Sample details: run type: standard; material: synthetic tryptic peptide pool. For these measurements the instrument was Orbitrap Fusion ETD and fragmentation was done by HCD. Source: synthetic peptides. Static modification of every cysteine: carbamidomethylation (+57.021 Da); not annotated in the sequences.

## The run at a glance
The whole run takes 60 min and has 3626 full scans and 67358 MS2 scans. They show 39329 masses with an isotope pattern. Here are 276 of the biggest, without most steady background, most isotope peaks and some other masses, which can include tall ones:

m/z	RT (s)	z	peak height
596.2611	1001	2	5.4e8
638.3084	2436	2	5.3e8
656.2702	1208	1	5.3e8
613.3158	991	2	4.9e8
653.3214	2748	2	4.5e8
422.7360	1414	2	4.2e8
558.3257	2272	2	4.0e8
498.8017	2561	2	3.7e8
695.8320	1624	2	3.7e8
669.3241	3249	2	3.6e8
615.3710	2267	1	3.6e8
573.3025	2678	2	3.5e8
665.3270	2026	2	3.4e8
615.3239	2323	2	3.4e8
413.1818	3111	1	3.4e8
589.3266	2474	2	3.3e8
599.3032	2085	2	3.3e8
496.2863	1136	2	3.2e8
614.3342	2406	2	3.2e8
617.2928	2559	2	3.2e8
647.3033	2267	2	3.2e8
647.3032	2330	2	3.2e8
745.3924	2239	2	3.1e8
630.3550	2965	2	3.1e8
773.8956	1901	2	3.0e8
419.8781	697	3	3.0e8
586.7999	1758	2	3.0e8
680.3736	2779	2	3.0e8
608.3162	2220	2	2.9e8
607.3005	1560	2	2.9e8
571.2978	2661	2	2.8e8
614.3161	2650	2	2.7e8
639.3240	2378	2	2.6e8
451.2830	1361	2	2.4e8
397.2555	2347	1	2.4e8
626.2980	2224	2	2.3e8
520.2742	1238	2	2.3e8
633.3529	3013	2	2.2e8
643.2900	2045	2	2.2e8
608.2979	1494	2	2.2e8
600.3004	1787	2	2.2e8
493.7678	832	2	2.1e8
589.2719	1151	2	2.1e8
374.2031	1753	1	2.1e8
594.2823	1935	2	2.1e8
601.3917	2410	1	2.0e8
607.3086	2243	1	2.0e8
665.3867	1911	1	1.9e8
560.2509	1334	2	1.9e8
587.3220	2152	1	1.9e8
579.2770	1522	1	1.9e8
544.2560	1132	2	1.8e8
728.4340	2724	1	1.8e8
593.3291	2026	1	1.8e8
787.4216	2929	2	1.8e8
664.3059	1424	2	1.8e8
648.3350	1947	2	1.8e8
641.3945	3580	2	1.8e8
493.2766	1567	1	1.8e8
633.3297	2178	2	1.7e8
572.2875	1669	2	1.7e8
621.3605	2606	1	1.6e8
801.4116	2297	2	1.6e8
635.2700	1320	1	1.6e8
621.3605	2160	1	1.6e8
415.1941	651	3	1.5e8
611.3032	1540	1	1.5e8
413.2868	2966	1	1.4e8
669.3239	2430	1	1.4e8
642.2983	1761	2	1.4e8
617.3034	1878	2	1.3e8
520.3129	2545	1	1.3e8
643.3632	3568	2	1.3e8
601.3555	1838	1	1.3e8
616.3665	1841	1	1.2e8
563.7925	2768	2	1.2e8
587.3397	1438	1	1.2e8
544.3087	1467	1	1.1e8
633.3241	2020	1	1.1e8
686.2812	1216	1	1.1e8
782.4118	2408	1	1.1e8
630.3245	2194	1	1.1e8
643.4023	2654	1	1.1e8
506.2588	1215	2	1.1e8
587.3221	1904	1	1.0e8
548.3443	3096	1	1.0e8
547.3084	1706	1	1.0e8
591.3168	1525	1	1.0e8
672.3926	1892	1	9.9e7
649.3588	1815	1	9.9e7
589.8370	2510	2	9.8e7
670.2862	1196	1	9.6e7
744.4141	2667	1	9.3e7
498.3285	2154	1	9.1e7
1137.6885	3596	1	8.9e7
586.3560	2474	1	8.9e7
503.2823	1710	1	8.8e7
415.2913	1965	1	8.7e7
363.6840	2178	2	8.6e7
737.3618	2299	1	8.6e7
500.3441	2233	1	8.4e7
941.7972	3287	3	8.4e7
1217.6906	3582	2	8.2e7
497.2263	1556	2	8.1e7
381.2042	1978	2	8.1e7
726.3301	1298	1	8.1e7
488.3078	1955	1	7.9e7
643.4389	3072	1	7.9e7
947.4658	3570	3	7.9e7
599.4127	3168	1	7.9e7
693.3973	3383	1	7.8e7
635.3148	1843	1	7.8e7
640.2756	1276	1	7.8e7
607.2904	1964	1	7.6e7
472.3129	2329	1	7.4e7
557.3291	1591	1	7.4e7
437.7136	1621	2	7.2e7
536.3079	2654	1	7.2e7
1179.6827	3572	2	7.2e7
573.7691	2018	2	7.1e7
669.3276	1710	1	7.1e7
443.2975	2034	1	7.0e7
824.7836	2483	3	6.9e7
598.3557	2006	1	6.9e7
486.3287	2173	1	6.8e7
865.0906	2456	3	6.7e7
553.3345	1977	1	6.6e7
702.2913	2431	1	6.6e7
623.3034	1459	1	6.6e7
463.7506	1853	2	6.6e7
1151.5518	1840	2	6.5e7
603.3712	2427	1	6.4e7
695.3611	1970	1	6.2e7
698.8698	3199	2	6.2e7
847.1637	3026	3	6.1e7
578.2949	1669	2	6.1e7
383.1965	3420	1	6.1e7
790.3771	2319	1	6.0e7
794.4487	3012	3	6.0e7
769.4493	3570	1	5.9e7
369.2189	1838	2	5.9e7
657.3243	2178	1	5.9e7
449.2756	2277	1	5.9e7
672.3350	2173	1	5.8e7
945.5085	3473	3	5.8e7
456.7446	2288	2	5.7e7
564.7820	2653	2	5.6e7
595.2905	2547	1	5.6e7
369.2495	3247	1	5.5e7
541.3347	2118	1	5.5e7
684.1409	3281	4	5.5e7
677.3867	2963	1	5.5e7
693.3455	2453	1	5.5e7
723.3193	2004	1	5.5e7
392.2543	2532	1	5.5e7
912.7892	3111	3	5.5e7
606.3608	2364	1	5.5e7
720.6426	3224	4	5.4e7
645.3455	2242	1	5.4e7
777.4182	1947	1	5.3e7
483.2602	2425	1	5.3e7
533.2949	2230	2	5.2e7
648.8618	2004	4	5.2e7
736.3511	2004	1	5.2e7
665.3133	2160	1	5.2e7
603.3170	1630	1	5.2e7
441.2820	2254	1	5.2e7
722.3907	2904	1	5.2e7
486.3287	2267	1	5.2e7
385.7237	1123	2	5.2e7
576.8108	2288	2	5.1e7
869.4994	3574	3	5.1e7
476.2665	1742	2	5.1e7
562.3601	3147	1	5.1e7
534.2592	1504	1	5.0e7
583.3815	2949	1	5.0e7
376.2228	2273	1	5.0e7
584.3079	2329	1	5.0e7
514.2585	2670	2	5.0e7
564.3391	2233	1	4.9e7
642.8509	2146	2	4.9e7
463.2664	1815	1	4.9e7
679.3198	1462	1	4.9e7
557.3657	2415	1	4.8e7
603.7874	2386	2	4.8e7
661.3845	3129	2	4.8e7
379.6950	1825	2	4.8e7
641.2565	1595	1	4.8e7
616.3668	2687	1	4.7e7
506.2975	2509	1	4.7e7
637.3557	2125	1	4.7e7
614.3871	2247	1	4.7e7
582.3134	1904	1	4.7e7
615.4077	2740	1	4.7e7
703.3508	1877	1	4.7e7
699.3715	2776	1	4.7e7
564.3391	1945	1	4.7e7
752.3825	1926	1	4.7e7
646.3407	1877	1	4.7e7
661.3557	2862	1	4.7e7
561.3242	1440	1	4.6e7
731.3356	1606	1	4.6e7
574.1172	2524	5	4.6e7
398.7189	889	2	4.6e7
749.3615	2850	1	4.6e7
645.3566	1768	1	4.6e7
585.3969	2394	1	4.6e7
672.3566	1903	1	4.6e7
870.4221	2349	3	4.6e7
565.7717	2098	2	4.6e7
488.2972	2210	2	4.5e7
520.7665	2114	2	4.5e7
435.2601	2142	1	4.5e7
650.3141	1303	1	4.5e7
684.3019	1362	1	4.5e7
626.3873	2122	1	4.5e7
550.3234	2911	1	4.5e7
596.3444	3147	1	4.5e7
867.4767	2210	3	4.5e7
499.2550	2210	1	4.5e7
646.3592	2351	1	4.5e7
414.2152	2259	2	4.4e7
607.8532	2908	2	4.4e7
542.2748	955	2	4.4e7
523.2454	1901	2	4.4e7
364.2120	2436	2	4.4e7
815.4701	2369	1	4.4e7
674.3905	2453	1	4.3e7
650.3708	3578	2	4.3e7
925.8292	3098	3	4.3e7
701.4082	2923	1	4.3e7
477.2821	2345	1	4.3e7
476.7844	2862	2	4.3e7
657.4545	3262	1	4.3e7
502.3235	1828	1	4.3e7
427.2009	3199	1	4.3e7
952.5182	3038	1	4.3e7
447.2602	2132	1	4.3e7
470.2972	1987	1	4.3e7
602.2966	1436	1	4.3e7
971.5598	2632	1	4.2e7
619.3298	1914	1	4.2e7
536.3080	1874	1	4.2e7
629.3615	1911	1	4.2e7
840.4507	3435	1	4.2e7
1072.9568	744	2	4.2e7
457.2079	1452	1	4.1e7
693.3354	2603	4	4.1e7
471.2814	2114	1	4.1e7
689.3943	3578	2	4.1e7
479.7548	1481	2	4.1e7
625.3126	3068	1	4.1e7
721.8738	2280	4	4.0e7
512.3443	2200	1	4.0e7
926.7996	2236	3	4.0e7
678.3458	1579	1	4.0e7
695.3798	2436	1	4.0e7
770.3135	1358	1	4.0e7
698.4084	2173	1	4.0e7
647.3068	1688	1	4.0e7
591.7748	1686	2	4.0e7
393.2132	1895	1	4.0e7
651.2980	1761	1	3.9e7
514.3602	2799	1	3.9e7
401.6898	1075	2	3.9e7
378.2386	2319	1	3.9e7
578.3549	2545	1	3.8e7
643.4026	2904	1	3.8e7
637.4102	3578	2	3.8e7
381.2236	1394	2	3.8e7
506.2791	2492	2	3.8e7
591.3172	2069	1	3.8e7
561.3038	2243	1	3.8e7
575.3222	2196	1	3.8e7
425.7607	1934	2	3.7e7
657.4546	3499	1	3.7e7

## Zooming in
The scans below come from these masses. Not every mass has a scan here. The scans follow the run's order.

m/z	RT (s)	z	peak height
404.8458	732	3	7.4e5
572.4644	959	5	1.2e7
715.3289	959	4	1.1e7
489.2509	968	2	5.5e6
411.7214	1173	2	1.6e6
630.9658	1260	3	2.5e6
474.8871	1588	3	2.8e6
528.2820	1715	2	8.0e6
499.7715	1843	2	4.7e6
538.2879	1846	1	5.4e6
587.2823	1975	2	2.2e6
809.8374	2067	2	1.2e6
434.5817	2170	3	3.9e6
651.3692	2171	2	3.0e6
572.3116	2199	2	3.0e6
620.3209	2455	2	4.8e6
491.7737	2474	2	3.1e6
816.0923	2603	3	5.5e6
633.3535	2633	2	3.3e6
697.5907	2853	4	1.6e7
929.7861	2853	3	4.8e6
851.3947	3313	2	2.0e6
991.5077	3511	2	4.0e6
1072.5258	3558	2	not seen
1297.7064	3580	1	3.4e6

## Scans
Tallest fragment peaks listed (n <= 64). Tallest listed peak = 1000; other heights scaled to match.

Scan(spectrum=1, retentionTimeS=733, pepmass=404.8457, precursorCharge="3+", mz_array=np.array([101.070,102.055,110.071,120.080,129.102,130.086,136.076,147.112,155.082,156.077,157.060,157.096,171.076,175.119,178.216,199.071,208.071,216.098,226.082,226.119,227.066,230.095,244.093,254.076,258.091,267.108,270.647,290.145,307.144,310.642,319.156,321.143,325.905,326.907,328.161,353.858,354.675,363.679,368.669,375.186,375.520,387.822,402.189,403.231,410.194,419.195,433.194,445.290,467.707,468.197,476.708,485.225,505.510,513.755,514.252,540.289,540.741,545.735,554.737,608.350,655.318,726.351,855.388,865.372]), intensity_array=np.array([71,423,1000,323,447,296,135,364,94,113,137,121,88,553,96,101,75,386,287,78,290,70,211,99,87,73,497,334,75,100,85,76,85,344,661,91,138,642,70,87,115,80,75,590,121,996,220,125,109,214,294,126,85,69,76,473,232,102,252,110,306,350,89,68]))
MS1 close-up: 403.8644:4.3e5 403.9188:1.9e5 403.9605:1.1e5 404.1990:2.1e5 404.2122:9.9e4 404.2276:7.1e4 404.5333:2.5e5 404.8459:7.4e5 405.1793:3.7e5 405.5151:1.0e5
Peptide: NENEADHLDR (prob. 99%)
Explained peaks: immonium E at 102.055, immonium H at 110.071, y1 at 175.119, a2 at 216.098, b2-H2O at 226.082, b2-NH3 at 227.066, b2 at 244.093, y4²⁺ at 270.647, y2 at 290.145, y5-H2O²⁺ at 319.156, y5²⁺ at 328.161, y6-H2O²⁺ at 354.675, y6²⁺ at 363.679, y3 at 403.231, y7-H2O²⁺ at 419.195, y8-NH3²⁺ at 476.708, y8²⁺ at 485.225, y4 at 540.289, y9-H2O²⁺ at 540.741, y5 at 655.318, y6 at 726.351, y7 at 855.388

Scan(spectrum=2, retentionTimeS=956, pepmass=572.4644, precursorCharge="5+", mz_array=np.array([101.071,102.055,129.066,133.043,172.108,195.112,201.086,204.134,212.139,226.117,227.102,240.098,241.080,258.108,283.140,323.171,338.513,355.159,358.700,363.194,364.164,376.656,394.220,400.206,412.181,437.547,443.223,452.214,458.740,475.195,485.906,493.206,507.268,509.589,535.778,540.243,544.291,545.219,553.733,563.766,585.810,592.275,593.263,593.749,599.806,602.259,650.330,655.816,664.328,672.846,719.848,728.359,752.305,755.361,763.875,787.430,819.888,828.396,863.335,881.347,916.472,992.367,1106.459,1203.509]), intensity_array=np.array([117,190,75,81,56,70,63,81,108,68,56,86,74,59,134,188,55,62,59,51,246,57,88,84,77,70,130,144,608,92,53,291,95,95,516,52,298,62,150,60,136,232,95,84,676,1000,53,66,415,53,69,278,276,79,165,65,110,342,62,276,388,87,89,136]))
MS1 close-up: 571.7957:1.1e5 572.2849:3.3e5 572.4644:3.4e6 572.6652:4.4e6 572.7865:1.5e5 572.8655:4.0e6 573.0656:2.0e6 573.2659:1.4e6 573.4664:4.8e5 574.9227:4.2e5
Peptide: RHLATHAEPGQEQAEPPQECVECGK (prob. 99%)
Explained peaks: immonium Q at 101.071, immonium E at 102.055, immonium C(cam) at 133.043, internal PP at 195.112, internal AE at 201.086, y2 at 204.134, internal PQ at 226.117, internal EP at 227.102, internal QE-H2O at 240.098, internal QE at 258.108, internal PGQ at 283.140, internal PPQ at 323.171, b9³⁺ at 338.513, internal PQE at 355.159, b6²⁺ at 358.700, y3 at 364.164, y6²⁺ at 376.656, b7²⁺ at 394.220, b11³⁺ at 400.206, internal EPGQ at 412.181, b12³⁺ at 443.223, internal EPPQ at 452.214, b8²⁺ at 458.740, y4-H2O at 475.195, b13³⁺ at 485.906, y4 at 493.206, b9²⁺ at 507.268, b14³⁺ at 509.589, b10²⁺ at 535.778, internal PGQEQ at 540.243, y9-NH3²⁺ at 545.219, y9²⁺ at 553.733, y5 at 592.275, y10-NH3²⁺ at 593.749, b11²⁺ at 599.806, y10²⁺ at 602.259, b12-NH3²⁺ at 655.816, b12²⁺ at 664.328, b13-NH3²⁺ at 719.848, b13²⁺ at 728.359, y6 at 752.305, b14-NH3²⁺ at 755.361, b14²⁺ at 763.875, b7 at 787.430, b15-NH3²⁺ at 819.888, b15²⁺ at 828.396, y7-H2O at 863.335, y7 at 881.347, b8 at 916.472, y9 at 1106.459, y10 at 1203.509

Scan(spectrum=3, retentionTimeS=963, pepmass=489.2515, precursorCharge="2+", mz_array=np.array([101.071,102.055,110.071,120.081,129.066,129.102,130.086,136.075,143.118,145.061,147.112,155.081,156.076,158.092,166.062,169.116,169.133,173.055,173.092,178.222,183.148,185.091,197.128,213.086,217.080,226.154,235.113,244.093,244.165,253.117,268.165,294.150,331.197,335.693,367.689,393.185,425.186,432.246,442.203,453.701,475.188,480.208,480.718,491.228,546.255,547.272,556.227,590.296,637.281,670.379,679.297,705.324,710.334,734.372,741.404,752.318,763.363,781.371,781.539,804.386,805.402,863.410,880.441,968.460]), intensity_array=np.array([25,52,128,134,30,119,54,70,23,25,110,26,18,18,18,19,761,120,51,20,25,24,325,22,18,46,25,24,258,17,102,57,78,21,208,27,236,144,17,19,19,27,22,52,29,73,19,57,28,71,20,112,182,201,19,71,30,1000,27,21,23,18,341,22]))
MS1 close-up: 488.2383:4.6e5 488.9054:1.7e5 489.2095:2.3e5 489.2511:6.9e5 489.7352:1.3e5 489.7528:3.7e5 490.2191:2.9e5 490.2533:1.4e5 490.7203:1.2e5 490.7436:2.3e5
Peptide: PVAYDTSPK (prob. 99%)
Explained peaks: y1-H2O at 129.102, y1-NH3 at 130.086, immonium Y at 136.075, y1 at 147.112, a2 at 169.133, internal SP at 185.091, b2 at 197.128, internal DT at 217.080, y2-H2O at 226.154, y2 at 244.165, b3 at 268.165, y3 at 331.197, y4 at 432.246, b5 at 546.255, y5 at 547.272, y6 at 710.334, y7-H2O at 763.363, y7 at 781.371, y8-NH3 at 863.410, y8 at 880.441

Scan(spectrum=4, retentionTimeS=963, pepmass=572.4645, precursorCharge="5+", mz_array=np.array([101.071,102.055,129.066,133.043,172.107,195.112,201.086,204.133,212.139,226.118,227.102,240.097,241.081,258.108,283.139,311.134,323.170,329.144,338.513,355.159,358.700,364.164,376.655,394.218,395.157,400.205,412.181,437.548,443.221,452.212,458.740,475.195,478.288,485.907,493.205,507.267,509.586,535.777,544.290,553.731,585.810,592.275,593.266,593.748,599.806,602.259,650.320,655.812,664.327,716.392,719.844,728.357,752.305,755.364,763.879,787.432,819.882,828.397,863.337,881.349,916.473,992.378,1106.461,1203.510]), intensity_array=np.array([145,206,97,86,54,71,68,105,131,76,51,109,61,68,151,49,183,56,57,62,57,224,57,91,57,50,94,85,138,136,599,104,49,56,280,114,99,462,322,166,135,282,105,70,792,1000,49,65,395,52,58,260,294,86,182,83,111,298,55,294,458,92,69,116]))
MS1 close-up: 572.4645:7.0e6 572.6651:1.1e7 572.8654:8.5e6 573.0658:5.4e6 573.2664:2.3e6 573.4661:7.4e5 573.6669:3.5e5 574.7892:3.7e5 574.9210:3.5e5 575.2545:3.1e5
Same precursor as scan 2 and at about the same time. Shared peaks include scan 2's y5, y6, y6²⁺, y7, y9, y9²⁺, y10 and y10²⁺.
Peptide: RHLATHAEPGQEQAEPPQECVECGK (prob. 99%)
Explained peaks: immonium Q at 101.071, immonium E at 102.055, immonium C(cam) at 133.043, internal PP at 195.112, internal AE at 201.086, y2 at 204.133, internal PQ at 226.118, internal EP at 227.102, internal QE-H2O at 240.097, internal QE at 258.108, internal PGQ at 283.139, internal EQA-H2O at 311.134, internal PPQ at 323.170, internal EQA at 329.144, b9³⁺ at 338.513, internal PQE at 355.159, b6²⁺ at 358.700, y3 at 364.164, y6²⁺ at 376.655, b7²⁺ at 394.218, b11³⁺ at 400.205, internal EPGQ at 412.181, b12³⁺ at 443.221, internal EPPQ at 452.212, b8²⁺ at 458.740, y4-H2O at 475.195, b4 at 478.288, b13³⁺ at 485.907, y4 at 493.205, b9²⁺ at 507.267, b14³⁺ at 509.586, b10²⁺ at 535.777, y9²⁺ at 553.731, y5 at 592.275, y10-NH3²⁺ at 593.748, b11²⁺ at 599.806, y10²⁺ at 602.259, b12-NH3²⁺ at 655.812, b12²⁺ at 664.327, b6 at 716.392, b13-NH3²⁺ at 719.844, b13²⁺ at 728.357, y6 at 752.305, b14-NH3²⁺ at 755.364, b14²⁺ at 763.879, b7 at 787.432, b15-NH3²⁺ at 819.882, b15²⁺ at 828.397, y7-H2O at 863.337, y7 at 881.349, b8 at 916.473, y8-NH3 at 992.378, y9 at 1106.461, y10 at 1203.510

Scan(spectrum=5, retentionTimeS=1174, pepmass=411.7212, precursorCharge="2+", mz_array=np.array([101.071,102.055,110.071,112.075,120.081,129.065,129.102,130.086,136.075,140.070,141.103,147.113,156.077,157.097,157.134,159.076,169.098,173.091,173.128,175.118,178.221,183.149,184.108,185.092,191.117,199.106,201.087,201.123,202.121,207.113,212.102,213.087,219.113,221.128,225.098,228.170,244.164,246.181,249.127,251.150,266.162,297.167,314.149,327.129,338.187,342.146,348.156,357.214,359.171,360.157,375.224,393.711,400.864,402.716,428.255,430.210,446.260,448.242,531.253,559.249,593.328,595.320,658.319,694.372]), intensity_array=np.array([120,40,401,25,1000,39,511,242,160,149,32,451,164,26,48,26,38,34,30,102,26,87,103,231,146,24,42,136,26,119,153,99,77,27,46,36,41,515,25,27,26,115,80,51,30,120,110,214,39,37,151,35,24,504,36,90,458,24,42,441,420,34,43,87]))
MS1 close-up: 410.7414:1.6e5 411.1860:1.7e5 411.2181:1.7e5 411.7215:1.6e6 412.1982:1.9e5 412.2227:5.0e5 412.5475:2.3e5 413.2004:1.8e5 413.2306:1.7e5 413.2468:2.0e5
Peptide: QTFAEVK (prob. 99%)
Explained peaks: a1 at 101.071, immonium E at 102.055, immonium F at 120.081, y1-H2O at 129.102, y1-NH3 at 130.086, y1 at 147.113, internal AE-CO at 173.091, internal FA-CO at 191.117, internal AE at 201.087, a2 at 202.121, b2-H2O at 212.102, b2-NH3 at 213.087, internal FA at 219.113, internal TF-CO at 221.128, y2-H2O at 228.170, y2 at 246.181, internal TF at 249.127, y5²⁺ at 297.167, internal FAE at 348.156, y3-H2O at 357.214, b3-H2O at 359.171, b3-NH3 at 360.157, y3 at 375.224, prec-H2O²⁺ at 402.716, y4-H2O at 428.255, b4-H2O at 430.210, y4 at 446.260, b5-H2O at 559.249, y5 at 593.328, b6-H2O at 658.319, y6 at 694.372

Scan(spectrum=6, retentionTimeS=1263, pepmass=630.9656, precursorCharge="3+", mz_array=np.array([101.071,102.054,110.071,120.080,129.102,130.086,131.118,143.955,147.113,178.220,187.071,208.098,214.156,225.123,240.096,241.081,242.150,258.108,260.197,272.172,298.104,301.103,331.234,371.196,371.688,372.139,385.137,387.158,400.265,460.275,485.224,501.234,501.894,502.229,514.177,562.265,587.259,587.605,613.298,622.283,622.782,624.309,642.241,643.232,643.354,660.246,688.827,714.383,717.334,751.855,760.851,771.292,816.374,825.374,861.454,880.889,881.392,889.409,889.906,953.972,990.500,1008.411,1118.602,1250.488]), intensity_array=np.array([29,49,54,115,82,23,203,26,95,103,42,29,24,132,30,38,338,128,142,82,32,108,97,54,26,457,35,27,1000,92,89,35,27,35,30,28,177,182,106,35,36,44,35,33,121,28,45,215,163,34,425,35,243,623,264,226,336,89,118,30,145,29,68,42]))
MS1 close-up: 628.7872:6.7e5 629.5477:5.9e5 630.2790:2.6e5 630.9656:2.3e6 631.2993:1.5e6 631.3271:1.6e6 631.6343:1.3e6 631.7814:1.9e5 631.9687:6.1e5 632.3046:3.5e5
Peptide: IQESGEEQEFAQDPRK (prob. 99%)
Explained peaks: immonium Q at 101.071, immonium E at 102.054, immonium F at 120.080, y1-H2O at 129.102, y1-NH3 at 130.086, y1 at 147.113, internal GE at 187.071, a2 at 214.156, b2-NH3 at 225.123, internal QE-H2O at 240.096, b2 at 242.150, internal QE at 258.108, b3 at 371.196, y3 at 400.265, y10²⁺ at 624.309, y5 at 643.354, y11²⁺ at 688.827, y6 at 714.383, y12²⁺ at 717.334, y13-H2O²⁺ at 751.855, y13²⁺ at 760.851, y14-H2O²⁺ at 816.374, y14²⁺ at 825.374, y7 at 861.454, y15-NH3²⁺ at 880.889, y15-NH3²⁺ 13C at 881.392, y15²⁺ at 889.409, y15²⁺ 13C at 889.906, y8 at 990.500

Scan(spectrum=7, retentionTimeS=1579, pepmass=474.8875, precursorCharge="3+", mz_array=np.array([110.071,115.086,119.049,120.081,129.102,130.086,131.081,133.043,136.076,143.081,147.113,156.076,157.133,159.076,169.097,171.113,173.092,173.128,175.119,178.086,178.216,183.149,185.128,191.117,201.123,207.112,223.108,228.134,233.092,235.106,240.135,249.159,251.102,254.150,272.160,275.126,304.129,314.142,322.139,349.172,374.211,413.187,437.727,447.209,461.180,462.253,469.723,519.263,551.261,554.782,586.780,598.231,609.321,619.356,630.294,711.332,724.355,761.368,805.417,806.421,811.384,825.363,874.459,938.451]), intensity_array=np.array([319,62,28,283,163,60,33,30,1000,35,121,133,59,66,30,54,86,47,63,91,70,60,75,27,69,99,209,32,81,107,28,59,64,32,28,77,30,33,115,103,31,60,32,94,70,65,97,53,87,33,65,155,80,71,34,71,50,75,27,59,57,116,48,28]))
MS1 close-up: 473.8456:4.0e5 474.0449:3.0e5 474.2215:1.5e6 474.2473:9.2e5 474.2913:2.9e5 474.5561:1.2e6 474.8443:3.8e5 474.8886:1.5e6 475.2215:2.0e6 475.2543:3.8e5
Peptide: YSAYLNIHM[+15.9949]GTH (prob. 99%)
Explained peaks: immonium H at 110.071, internal SA-CO at 131.081, immonium Y at 136.076, y1 at 156.076, internal SA at 159.076, internal AY-CO at 207.112, a2 at 223.108, internal LN at 228.134, b2-H2O at 233.092, internal AY at 235.106, b2 at 251.102, b3-H2O at 304.129, y3 at 314.142, b3 at 322.139, y7²⁺ at 413.187, y8-CH4SO²⁺ at 437.727, y4 at 461.180, y8²⁺ at 469.723, y9-CH4SO²⁺ at 519.263, y9²⁺ at 551.261, y10-CH4SO²⁺ at 554.782, y10²⁺ at 586.780, y5 at 598.231, y11²⁺ at 630.294, y6 at 711.332, y7-CH4SO at 761.368, y7 at 825.363, y8-CH4SO at 874.459, y8 at 938.451

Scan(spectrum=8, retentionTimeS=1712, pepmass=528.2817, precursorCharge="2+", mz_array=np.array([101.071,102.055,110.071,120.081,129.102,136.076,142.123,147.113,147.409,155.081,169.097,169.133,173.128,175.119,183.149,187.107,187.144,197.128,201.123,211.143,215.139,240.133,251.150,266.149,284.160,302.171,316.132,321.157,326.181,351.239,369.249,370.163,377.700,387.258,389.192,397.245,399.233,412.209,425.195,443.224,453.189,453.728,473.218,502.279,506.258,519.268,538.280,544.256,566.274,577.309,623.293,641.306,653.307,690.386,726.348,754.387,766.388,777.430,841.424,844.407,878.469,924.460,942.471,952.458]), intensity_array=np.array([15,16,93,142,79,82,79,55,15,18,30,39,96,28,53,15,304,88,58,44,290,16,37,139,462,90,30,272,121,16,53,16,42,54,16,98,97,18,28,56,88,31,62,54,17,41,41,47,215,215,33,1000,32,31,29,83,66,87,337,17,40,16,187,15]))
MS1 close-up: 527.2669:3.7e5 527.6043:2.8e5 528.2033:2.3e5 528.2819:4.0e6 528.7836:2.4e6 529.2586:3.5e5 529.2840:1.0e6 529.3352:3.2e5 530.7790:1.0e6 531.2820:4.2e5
Peptide: ITSLPAM[+15.9949]HLG (prob. 99%)
Explained peaks: immonium H at 110.071, internal PA at 169.097, internal SL-CO at 173.128, internal LP-CO at 183.149, a2 at 187.144, b2-H2O at 197.128, internal SL at 201.123, internal LP at 211.143, b2 at 215.139, internal HL at 251.150, b3-H2O at 284.160, b3 at 302.171, internal PAM[+15.9949] at 316.132, y6²⁺ at 321.157, y3 at 326.181, y7²⁺ at 377.700, b4-H2O at 397.245, y8-H2O²⁺ at 412.209, internal PAM[+15.9949]H at 453.189, y4 at 473.218, y5 at 544.256, internal PAM[+15.9949]HL at 566.274, y6-CH4SO at 577.309, y6 at 641.306, y7-CH4SO at 690.386, y7 at 754.387, y8-CH4SO at 777.430, y8 at 841.424, y9-CH4SO at 878.469, y9-H2O at 924.460, y9 at 942.471

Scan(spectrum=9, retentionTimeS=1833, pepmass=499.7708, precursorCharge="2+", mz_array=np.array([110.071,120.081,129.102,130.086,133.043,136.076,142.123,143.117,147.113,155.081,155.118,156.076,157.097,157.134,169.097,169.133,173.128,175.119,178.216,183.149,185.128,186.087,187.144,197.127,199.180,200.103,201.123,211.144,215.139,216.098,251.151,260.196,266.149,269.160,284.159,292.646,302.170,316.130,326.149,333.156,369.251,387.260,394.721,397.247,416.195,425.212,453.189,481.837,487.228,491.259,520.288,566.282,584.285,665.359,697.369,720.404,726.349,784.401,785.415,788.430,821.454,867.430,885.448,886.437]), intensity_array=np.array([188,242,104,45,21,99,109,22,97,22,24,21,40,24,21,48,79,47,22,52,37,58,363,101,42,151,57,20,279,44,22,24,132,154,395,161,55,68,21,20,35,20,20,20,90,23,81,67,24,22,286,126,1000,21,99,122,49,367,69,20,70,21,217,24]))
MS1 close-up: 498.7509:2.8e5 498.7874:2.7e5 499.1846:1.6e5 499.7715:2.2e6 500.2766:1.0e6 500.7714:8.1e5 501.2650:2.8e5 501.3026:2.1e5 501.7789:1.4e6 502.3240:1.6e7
Against scan 8, this peptide measures about 57.02 Da lighter. Recurring here: scan 8's b2 and b3. Shifted by that mass, divided by the ion's charge: scan 8's y3 to 269.160 (y2 here), y4 to 416.195 (y3 here), y5 to 487.228 (y4 here), y6 to 584.285 (y5 here), y6²⁺ to 292.646 (y5²⁺ here).
Peptide: ITSLPAM[+15.9949]HL (prob. 99%)
Explained peaks: immonium H at 110.071, internal PA at 169.097, internal SL-CO at 173.128, internal LP-CO at 183.149, a2 at 187.144, b2-H2O at 197.127, internal SL at 201.123, internal LP at 211.144, b2 at 215.139, y2-H2O at 251.151, y2 at 269.160, b3-H2O at 284.159, y5²⁺ at 292.646, b3 at 302.170, internal PAM[+15.9949] at 316.130, b4-H2O at 397.247, y3 at 416.195, internal PAM[+15.9949]H at 453.189, y4 at 487.228, prec-NH3²⁺ at 491.259, y5-CH4SO at 520.288, y5 at 584.285, y6 at 697.369, y7-CH4SO at 720.404, y7 at 784.401, y7 13C at 785.415, y8-CH4SO at 821.454, b8 at 867.430, y8 at 885.448, y8 13C at 886.437

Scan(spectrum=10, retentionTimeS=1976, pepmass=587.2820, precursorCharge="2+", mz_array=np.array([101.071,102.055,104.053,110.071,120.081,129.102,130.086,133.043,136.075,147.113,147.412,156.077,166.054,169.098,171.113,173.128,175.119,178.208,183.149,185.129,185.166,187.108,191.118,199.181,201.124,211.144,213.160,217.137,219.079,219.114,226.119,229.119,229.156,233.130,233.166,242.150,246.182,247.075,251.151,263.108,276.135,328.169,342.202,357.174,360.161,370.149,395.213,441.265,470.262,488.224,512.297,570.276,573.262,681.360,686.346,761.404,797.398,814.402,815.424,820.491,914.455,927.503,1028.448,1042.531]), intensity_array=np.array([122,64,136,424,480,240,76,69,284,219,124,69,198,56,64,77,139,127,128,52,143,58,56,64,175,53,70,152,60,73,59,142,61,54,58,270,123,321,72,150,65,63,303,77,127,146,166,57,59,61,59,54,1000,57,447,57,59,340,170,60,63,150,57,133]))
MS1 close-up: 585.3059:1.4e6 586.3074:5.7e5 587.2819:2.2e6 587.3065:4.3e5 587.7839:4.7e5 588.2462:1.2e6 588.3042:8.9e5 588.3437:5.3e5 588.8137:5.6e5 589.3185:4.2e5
Peptide: MDIQLDPARD (prob. 99%)
Explained peaks: immonium Q at 101.071, immonium M at 104.053, a2 at 219.079, b2 at 247.075, internal DIQ at 357.174, b3 at 360.161, internal DIQL at 470.262, b4 at 488.224, y5 at 573.262, y6 at 686.346, y7-NH3 at 797.398, y7 at 814.402, y8 at 927.503, y9 at 1042.531

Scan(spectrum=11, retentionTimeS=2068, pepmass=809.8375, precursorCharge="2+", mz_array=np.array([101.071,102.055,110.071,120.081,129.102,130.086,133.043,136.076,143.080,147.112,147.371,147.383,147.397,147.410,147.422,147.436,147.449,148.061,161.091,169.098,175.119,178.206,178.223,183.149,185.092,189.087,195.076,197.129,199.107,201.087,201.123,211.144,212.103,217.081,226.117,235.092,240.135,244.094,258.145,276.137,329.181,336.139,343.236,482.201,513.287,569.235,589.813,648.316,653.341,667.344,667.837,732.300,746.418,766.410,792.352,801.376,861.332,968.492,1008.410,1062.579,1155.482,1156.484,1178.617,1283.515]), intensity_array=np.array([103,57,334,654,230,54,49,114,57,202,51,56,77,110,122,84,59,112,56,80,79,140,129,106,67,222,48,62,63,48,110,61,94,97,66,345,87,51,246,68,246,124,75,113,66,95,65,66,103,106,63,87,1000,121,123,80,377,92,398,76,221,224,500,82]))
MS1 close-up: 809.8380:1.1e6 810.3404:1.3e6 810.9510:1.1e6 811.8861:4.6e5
Peptide: SEGAHSYEFFQTSE (prob. 99%)
Explained peaks: immonium Q at 101.071, immonium E at 102.055, immonium H at 110.071, immonium F at 120.081, immonium Y at 136.076, y1 at 148.061, a2 at 189.087, b2 at 217.081, y2 at 235.092, y3 at 336.139, b5 at 482.201, b6 at 569.235, b7 at 732.300, b8 at 861.332, b9 at 1008.410, b10 at 1155.482, b10 13C at 1156.484, b11 at 1283.515

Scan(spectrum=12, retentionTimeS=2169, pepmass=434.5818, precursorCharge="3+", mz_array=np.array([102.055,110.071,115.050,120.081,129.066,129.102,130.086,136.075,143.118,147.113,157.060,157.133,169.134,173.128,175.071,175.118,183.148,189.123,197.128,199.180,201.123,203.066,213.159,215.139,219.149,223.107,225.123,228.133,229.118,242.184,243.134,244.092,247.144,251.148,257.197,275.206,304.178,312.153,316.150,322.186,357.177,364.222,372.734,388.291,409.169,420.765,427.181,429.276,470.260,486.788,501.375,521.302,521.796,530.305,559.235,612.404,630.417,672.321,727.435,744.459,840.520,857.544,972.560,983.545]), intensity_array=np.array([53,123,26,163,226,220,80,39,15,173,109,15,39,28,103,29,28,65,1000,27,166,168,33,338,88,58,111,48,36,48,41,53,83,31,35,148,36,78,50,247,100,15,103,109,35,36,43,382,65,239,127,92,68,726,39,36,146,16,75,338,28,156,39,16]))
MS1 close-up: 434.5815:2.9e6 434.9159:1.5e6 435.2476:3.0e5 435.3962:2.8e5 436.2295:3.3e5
Peptide: EISDLNELLKK (prob. 99%)
Explained peaks: a1 at 102.055, y1-H2O at 129.102, y1-NH3 at 130.086, y1 at 147.113, internal IS-CO at 173.128, internal SD-CO at 175.071, internal IS at 201.123, internal SD at 203.066, a2 at 215.139, b2-H2O at 225.123, internal LN at 228.133, internal DL at 229.118, internal LK at 242.184, b2 at 243.134, internal NE at 244.092, y2-H2O at 257.197, y2 at 275.206, b3-H2O at 312.153, internal ISD at 316.150, internal LNE at 357.177, y6-NH3²⁺ at 364.222, y6²⁺ at 372.734, y3 at 388.291, y7-NH3²⁺ at 420.765, b4-H2O at 427.181, y7²⁺ at 429.276, internal LNEL at 470.260, y8²⁺ at 486.788, y4 at 501.375, y9-H2O²⁺ at 521.302, y9-NH3²⁺ at 521.796, y9²⁺ at 530.305, y5-H2O at 612.404, y5 at 630.417, b6 at 672.321, y6-NH3 at 727.435, y6 at 744.459, y7-NH3 at 840.520, y7 at 857.544

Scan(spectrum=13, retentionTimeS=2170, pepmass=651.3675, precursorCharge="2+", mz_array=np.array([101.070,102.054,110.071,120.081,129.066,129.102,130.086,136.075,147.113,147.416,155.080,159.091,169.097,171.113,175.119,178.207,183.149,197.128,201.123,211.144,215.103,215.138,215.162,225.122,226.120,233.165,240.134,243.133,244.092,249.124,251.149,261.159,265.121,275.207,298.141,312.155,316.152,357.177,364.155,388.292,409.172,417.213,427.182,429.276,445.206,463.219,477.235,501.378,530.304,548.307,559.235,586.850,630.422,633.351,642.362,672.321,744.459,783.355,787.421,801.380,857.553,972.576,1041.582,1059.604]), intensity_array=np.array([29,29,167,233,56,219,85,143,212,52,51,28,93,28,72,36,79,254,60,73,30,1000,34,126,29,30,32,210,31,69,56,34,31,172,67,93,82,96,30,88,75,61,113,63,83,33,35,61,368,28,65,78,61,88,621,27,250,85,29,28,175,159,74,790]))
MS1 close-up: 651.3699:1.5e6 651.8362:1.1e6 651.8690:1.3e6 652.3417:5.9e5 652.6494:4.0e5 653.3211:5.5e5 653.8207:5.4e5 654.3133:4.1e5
Same neutral mass as scan 12, in a different charge state and at about the same time. Shared peaks include scan 12's y2, y3, y4, y5, y6, y7, y7²⁺ and y9²⁺.
Peptide: EISDLNELLKK (prob. 99%)
Explained peaks: a1 at 102.054, y1-H2O at 129.102, y1-NH3 at 130.086, y1 at 147.113, internal IS at 201.123, a2 at 215.138, b2-H2O at 225.122, b2 at 243.133, internal NE at 244.092, y2 at 275.207, internal ISD-H2O at 298.141, b3-H2O at 312.155, internal ISD at 316.152, internal LNE at 357.177, y3 at 388.292, b4-H2O at 427.182, y7²⁺ at 429.276, y4 at 501.378, y9²⁺ at 530.304, y10²⁺ at 586.850, y5 at 630.422, prec-H2O²⁺ at 642.362, b6 at 672.321, y6 at 744.459, b7-H2O at 783.355, b7 at 801.380, y7 at 857.553, y8 at 972.576, y9-H2O at 1041.582, y9 at 1059.604

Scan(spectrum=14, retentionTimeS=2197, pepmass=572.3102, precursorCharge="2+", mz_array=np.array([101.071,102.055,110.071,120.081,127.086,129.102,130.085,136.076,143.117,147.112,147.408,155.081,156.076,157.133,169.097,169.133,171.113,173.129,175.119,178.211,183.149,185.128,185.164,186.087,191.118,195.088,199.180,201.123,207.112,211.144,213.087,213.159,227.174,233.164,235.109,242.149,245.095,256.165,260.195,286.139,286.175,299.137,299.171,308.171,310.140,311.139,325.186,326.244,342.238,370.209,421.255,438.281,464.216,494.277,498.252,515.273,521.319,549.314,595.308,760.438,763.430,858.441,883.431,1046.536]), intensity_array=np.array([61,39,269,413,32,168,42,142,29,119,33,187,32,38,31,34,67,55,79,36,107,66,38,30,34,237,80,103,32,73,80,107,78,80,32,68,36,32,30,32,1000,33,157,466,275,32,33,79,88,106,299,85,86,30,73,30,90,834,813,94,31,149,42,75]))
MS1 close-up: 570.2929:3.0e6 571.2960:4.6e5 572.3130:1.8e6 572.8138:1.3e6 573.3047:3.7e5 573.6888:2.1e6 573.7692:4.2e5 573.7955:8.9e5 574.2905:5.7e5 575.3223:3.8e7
Peptide: GHLLQPPDPGL (prob. 99%)
Explained peaks: immonium Q at 101.071, immonium H at 110.071, internal PG-CO at 127.086, internal PG at 155.081, y2-H2O at 171.113, b2 at 195.088, internal LL-CO at 199.180, internal PD at 213.087, internal LL at 227.174, internal LQ at 242.149, y3 at 286.175, b3 at 308.171, internal PPD at 310.140, internal PPD 13C at 311.139, b4 at 421.255, internal PPDPG at 464.216, y5 at 498.252, a5 at 521.319, b5 at 549.314, y6 at 595.308, b8 at 858.441

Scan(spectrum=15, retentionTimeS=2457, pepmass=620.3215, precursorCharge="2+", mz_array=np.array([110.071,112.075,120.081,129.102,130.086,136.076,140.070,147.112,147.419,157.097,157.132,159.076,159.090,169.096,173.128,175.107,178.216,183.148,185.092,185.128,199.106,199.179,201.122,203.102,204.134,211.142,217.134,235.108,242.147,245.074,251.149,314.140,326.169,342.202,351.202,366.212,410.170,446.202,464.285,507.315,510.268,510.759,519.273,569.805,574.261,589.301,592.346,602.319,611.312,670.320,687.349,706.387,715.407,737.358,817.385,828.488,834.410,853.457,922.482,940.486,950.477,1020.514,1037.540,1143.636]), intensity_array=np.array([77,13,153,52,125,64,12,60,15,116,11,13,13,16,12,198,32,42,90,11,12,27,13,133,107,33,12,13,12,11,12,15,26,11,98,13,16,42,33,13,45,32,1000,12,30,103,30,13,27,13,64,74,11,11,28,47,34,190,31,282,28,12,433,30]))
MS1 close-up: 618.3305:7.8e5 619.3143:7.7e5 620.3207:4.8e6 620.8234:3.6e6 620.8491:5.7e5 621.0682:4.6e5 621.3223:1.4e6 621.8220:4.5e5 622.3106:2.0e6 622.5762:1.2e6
Peptide: TTPSFNQLFGK (prob. 99%)
Explained peaks: immonium F at 120.081, y1-H2O at 129.102, y1-NH3 at 130.086, y1 at 147.112, a2 at 175.107, b2-H2O at 185.092, internal TP at 199.106, b2 at 203.102, y2 at 204.134, internal SF at 235.108, internal QL at 242.147, y3 at 351.202, internal PSFN at 446.202, y4 at 464.285, y9-H2O²⁺ at 510.268, y9-NH3²⁺ at 510.759, y9²⁺ at 519.273, internal PSFNQ at 574.261, y5 at 592.346, prec-H2O²⁺ at 611.312, internal PSFNQL at 687.349, y6 at 706.387, y7 at 853.457, y8-H2O at 922.482, y8 at 940.486, y9-NH3 at 1020.514, y9 at 1037.540

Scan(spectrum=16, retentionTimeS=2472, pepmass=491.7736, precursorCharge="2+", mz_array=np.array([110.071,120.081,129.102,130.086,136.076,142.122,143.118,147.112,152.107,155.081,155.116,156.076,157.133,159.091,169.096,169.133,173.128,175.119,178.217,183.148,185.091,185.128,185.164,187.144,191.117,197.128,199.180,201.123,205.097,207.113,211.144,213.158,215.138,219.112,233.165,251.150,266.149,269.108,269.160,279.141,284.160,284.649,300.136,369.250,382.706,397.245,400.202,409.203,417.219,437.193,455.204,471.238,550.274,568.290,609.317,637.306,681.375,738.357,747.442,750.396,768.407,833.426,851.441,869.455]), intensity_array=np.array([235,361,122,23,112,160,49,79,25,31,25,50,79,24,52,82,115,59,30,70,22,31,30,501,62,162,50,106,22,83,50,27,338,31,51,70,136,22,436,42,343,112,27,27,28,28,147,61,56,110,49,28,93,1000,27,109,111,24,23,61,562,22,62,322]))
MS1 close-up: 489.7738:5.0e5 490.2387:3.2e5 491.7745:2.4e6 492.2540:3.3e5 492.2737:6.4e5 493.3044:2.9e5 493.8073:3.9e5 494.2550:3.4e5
Compared with scan 9, the neutral mass is about 15.99 Da lighter. Recurring here: that scan's b2 and y2. Moved by the same mass, divided by the ion's charge: scan 9's b8 to 851.441, y3 to 400.202, y4 to 471.238, y5 to 568.290, y5²⁺ to 284.649.
Peptide: ITSLPAMHL (prob. 99%)
Explained peaks: immonium H at 110.071, internal PA at 169.096, internal SL-CO at 173.128, internal LP-CO at 183.148, a2 at 187.144, b2-H2O at 197.128, internal SL at 201.123, internal LP at 211.144, b2 at 215.138, y2-H2O at 251.150, internal MH at 269.108, y2 at 269.160, b3-H2O at 284.160, y5²⁺ at 284.649, internal PAM at 300.136, b4-H2O at 397.245, y3 at 400.202, b8-H2O²⁺ at 417.219, internal PAMH at 437.193, y4 at 471.238, y5 at 568.290, y6 at 681.375, y7-H2O at 750.396, y7 at 768.407, b8-H2O at 833.426, b8 at 851.441, y8 at 869.455

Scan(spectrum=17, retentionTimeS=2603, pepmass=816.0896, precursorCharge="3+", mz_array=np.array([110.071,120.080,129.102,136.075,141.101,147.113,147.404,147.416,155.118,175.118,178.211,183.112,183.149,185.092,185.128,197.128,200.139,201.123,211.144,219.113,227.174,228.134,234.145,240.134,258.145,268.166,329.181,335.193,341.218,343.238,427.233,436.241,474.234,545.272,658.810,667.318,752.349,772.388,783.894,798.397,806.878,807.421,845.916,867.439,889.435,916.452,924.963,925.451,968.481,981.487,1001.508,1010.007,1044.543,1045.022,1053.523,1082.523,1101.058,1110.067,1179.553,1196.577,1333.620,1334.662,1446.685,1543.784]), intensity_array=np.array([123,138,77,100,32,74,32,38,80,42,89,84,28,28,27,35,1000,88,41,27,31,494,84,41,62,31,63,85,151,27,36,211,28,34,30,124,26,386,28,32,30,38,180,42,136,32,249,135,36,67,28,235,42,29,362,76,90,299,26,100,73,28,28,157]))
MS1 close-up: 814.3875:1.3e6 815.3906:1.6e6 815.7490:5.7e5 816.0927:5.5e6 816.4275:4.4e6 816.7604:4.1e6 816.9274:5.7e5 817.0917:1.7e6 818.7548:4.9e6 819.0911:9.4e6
Peptide: ILSGLNASFPLHNNTGSSTVTTSK (prob. 99%)
Explained peaks: immonium H at 110.071, immonium F at 120.080, y1-H2O at 129.102, y1 at 147.113, b2 at 227.174, y2 at 234.145, internal LSG-H2O at 240.134, internal LSG at 258.145, y3 at 335.193, y4 at 436.241, y13-NH3²⁺ at 658.810, y13²⁺ at 667.318, y15²⁺ at 772.388, y16²⁺ at 845.916, y9 at 867.439, y17²⁺ at 889.435, y18-NH3²⁺ at 916.452, y18²⁺ at 924.963, y18²⁺ 13C at 925.451, y10 at 968.481, y11 at 1082.523, y12-NH3 at 1179.553, y12 at 1196.577, y13 at 1333.620, y14 at 1446.685, y15 at 1543.784

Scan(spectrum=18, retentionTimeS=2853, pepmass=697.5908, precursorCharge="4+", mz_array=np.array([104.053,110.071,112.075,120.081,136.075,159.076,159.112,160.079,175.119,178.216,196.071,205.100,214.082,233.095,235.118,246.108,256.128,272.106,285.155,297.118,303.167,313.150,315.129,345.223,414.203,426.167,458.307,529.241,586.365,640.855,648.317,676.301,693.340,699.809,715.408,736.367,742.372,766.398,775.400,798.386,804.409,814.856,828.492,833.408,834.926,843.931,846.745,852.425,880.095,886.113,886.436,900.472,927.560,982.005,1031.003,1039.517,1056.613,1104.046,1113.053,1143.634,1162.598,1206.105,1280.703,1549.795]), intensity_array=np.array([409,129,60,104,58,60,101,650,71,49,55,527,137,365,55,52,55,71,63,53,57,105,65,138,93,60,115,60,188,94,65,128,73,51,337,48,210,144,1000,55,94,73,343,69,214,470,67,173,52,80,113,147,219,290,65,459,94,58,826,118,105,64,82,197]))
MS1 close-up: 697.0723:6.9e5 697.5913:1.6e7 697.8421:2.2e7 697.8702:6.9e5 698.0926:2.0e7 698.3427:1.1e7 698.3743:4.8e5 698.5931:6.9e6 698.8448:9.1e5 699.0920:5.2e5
Peptide: MTGSSVFDYIHPGDHSEVLEQLGLR (prob. 99%)
Explained peaks: immonium M at 104.053, immonium H at 110.071, immonium F at 120.081, immonium Y at 136.075, internal TG at 159.076, y1 at 175.119, a2 at 205.100, b2 at 233.095, internal HP at 235.118, internal TGS at 246.108, b3-H2O at 272.106, y3 at 345.223, internal FDY at 426.167, y4 at 458.307, internal DYIH at 529.241, y5 at 586.365, y11²⁺ at 640.855, y18³⁺ at 693.340, y6 at 715.408, y19³⁺ at 742.372, y14-H2O²⁺ at 766.398, y14²⁺ at 775.400, y21³⁺ at 804.409, y7 at 828.492, y22³⁺ at 833.408, y15-H2O²⁺ at 834.926, y15²⁺ at 843.931, y23³⁺ at 852.425, y24³⁺ at 886.113, y24³⁺ 13C at 886.436, y16²⁺ at 900.472, y8 at 927.560, y17²⁺ at 982.005, y18-NH3²⁺ at 1031.003, y18²⁺ at 1039.517, y9 at 1056.613, y19-H2O²⁺ at 1104.046, y19²⁺ at 1113.053, y10 at 1143.634, y20²⁺ at 1162.598, y21²⁺ at 1206.105, y11 at 1280.703, y14 at 1549.795

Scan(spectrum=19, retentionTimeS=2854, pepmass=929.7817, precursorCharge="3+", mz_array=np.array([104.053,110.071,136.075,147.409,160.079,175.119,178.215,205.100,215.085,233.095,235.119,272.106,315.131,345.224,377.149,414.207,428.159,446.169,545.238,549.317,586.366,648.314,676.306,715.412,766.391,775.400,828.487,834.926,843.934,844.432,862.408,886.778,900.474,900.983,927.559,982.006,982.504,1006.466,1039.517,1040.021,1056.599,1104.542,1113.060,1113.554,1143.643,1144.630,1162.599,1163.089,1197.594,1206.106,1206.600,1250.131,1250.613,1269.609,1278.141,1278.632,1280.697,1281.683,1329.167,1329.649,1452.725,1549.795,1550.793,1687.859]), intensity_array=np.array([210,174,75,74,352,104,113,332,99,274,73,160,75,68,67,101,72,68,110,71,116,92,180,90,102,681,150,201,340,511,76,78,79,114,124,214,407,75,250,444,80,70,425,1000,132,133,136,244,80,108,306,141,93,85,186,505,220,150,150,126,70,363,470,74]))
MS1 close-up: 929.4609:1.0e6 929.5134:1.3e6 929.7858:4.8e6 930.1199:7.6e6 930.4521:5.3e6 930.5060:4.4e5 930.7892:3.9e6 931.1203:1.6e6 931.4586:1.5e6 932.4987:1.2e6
The same neutral mass as scan 18, at another charge and at about the same time. Recurring here: scan 18's y14²⁺, y15²⁺, y16²⁺, y17²⁺, y18²⁺, y19²⁺, y20²⁺ and y21²⁺.
Peptide: MTGSSVFDYIHPGDHSEVLEQLGLR (prob. 99%)
Explained peaks: immonium M at 104.053, immonium H at 110.071, immonium Y at 136.075, y1 at 175.119, a2 at 205.100, b2-H2O at 215.085, b2 at 233.095, internal HP at 235.119, b3-H2O at 272.106, y3 at 345.224, b4 at 377.149, internal YIH at 414.207, b5-H2O at 446.169, b6-H2O at 545.238, y5 at 586.366, y6 at 715.412, y14-H2O²⁺ at 766.391, y14²⁺ at 775.400, y7 at 828.487, y15-H2O²⁺ at 834.926, y15²⁺ at 843.934, y15²⁺ 13C at 844.432, y16²⁺ at 900.474, y16²⁺ 13C at 900.983, y8 at 927.559, y17²⁺ at 982.006, y17²⁺ 13C at 982.504, y18²⁺ at 1039.517, y18²⁺ 13C at 1040.021, y9 at 1056.599, y19-NH3²⁺ at 1104.542, y19²⁺ at 1113.060, y19²⁺ 13C at 1113.554, y10 at 1143.643, y10 13C at 1144.630, y20²⁺ at 1162.599, y20²⁺ 13C at 1163.089, y21-NH3²⁺ at 1197.594, y21²⁺ at 1206.106, y23-NH3²⁺ at 1269.609, y23²⁺ at 1278.141, y23²⁺ 13C at 1278.632, y11 at 1280.697, y11 13C at 1281.683, y13 at 1452.725, y14 at 1549.795, y14 13C at 1550.793

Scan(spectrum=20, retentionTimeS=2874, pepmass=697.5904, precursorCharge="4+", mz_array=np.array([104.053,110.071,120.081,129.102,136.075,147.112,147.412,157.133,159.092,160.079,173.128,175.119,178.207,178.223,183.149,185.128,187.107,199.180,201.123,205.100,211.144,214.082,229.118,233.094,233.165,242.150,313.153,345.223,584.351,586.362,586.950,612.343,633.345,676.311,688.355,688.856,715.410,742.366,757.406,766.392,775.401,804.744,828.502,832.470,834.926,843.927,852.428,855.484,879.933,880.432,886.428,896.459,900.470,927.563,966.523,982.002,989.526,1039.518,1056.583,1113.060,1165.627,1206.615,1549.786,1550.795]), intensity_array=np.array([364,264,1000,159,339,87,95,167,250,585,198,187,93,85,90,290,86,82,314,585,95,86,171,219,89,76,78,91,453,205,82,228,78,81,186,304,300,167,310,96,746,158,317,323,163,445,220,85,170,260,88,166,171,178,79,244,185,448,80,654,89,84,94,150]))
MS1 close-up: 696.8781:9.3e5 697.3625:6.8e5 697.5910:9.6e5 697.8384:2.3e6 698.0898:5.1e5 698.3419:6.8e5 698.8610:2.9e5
The same precursor as scan 18 and at about the same time. Recurring here: that scan's y14²⁺, y15²⁺, y16²⁺, y17²⁺, y18²⁺, y19²⁺, y19³⁺ and y23³⁺.
Peptide: MTGSSVFDYIHPGDHSEVLEQLGLR (prob. 99%)
Explained peaks: immonium M at 104.053, immonium H at 110.071, immonium F at 120.081, immonium Y at 136.075, y1 at 175.119, internal SV at 187.107, internal EV-CO at 201.123, a2 at 205.100, internal EV at 229.118, b2 at 233.094, internal QL at 242.150, y3 at 345.223, y5 at 586.362, y6 at 715.410, y19³⁺ at 742.366, y14-H2O²⁺ at 766.392, y14²⁺ at 775.401, y7 at 828.502, y15-H2O²⁺ at 834.926, y15²⁺ at 843.927, y23³⁺ at 852.428, y16²⁺ at 900.470, y8 at 927.563, y17²⁺ at 982.002, y18²⁺ at 1039.518, y9 at 1056.583, y19²⁺ at 1113.060, y14 at 1549.786, y14 13C at 1550.795

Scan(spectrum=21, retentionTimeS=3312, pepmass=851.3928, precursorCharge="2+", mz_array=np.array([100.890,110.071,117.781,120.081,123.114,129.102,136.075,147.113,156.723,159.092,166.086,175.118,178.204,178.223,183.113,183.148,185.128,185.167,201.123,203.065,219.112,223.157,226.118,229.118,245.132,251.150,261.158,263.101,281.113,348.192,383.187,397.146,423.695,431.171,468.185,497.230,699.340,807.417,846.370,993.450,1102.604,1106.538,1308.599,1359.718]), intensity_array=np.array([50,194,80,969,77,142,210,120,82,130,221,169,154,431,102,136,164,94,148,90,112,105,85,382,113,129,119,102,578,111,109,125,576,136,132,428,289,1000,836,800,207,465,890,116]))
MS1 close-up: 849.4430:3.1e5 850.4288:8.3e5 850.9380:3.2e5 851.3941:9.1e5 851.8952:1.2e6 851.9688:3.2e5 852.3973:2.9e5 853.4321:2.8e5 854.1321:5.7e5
Peptide: HISTPYM[+15.9949]FLSDIDF (prob. 99%)
Explained peaks: immonium H at 110.071, immonium F at 120.081, immonium Y at 136.075, y1 at 166.086, internal IS-H2O at 183.113, internal IS at 201.123, internal SD at 203.065, a2 at 223.157, internal DI at 229.118, b2 at 251.150, internal FL at 261.158, y2-H2O at 263.101, y2 at 281.113, internal FLS at 348.192, b7²⁺ at 423.695, internal SDID at 431.171, b8²⁺ at 497.230, b6 at 699.340, b7 at 846.370, b8 at 993.450, b9 at 1106.538, b11 at 1308.599

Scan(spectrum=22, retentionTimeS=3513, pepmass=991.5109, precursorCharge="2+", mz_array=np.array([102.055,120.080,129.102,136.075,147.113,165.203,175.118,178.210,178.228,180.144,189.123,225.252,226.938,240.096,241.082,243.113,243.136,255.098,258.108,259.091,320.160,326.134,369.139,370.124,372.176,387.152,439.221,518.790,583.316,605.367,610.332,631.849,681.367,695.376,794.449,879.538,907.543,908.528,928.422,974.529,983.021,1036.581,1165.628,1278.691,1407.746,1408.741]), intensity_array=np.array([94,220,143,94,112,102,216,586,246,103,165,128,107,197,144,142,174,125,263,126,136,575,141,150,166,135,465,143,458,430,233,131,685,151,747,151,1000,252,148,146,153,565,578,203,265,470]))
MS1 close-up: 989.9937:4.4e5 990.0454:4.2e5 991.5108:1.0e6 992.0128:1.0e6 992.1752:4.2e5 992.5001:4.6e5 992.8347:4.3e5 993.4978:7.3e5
Peptide: QRDPLALIEELEQEEGL (prob. 99%)
Explained peaks: immonium E at 102.055, y2 at 189.123, internal EQ-H2O at 240.096, internal EE-H2O at 241.082, internal IE at 243.136, internal EQ at 258.108, internal EE at 259.091, internal EQE-H2O at 369.139, internal IEE at 372.176, internal EQE at 387.152, b9²⁺ at 518.790, b10²⁺ at 583.316, b5 at 610.332, b6 at 681.367, b12-H2O²⁺ at 695.376, b7 at 794.449, a8 at 879.538, b8 at 907.543, y8-H2O at 928.422, b9 at 1036.581, b10 at 1165.628, b11 at 1278.691, b12 at 1407.746

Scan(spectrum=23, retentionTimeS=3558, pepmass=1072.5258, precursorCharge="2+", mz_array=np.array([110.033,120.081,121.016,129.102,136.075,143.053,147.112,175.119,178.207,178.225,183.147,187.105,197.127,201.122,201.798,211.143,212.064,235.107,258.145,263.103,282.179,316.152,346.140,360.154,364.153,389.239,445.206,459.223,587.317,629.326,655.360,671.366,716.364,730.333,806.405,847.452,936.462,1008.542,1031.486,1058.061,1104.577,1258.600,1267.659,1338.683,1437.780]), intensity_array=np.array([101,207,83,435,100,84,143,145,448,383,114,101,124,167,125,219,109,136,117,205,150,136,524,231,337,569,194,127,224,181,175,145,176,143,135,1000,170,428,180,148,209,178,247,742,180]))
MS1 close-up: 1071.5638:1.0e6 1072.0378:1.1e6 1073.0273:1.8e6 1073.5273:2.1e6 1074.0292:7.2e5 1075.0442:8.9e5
Peptide: DFTVDEVAYSGLPDFVKEL (prob. 90%)
Explained peaks: immonium F at 120.081, immonium Y at 136.075, internal LP-CO at 183.147, internal TV at 201.122, internal LP at 211.143, a2 at 235.107, internal KE at 258.145, b2 at 263.103, internal TVD at 316.152, b3-H2O at 346.140, internal PDF at 360.154, b3 at 364.153, y3 at 389.239, b4-H2O at 445.206, internal PDFV at 459.223, internal PDFVK at 587.317, internal PDFVKE at 716.364, y7 at 847.452, y10 at 1104.577, y11 at 1267.659, y12 at 1338.683, y13 at 1437.780

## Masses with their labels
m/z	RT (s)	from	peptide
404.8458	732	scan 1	NENEADHLDR
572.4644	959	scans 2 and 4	RHLATHAEPGQEQAEPPQECVECGK
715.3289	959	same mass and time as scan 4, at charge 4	RHLATHAEPGQEQAEPPQECVECGK
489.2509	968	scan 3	PVAYDTSPK
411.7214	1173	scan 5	QTFAEVK
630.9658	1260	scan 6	IQESGEEQEFAQDPRK
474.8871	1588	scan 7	YSAYLNIHM[+15.9949]GTH
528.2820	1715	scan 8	ITSLPAM[+15.9949]HLG
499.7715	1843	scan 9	ITSLPAM[+15.9949]HL
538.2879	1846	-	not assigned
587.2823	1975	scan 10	MDIQLDPARD
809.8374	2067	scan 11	SEGAHSYEFFQTSE
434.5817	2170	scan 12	EISDLNELLKK
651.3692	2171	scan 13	EISDLNELLKK
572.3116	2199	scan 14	GHLLQPPDPGL
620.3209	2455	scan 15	TTPSFNQLFGK
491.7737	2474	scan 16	ITSLPAMHL
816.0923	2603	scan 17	ILSGLNASFPLHNNTGSSTVTTSK
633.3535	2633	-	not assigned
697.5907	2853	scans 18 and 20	MTGSSVFDYIHPGDHSEVLEQLGLR
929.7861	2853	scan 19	MTGSSVFDYIHPGDHSEVLEQLGLR
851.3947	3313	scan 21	HISTPYM[+15.9949]FLSDIDF
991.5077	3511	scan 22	QRDPLALIEELEQEEGL
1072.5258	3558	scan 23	DFTVDEVAYSGLPDFVKEL
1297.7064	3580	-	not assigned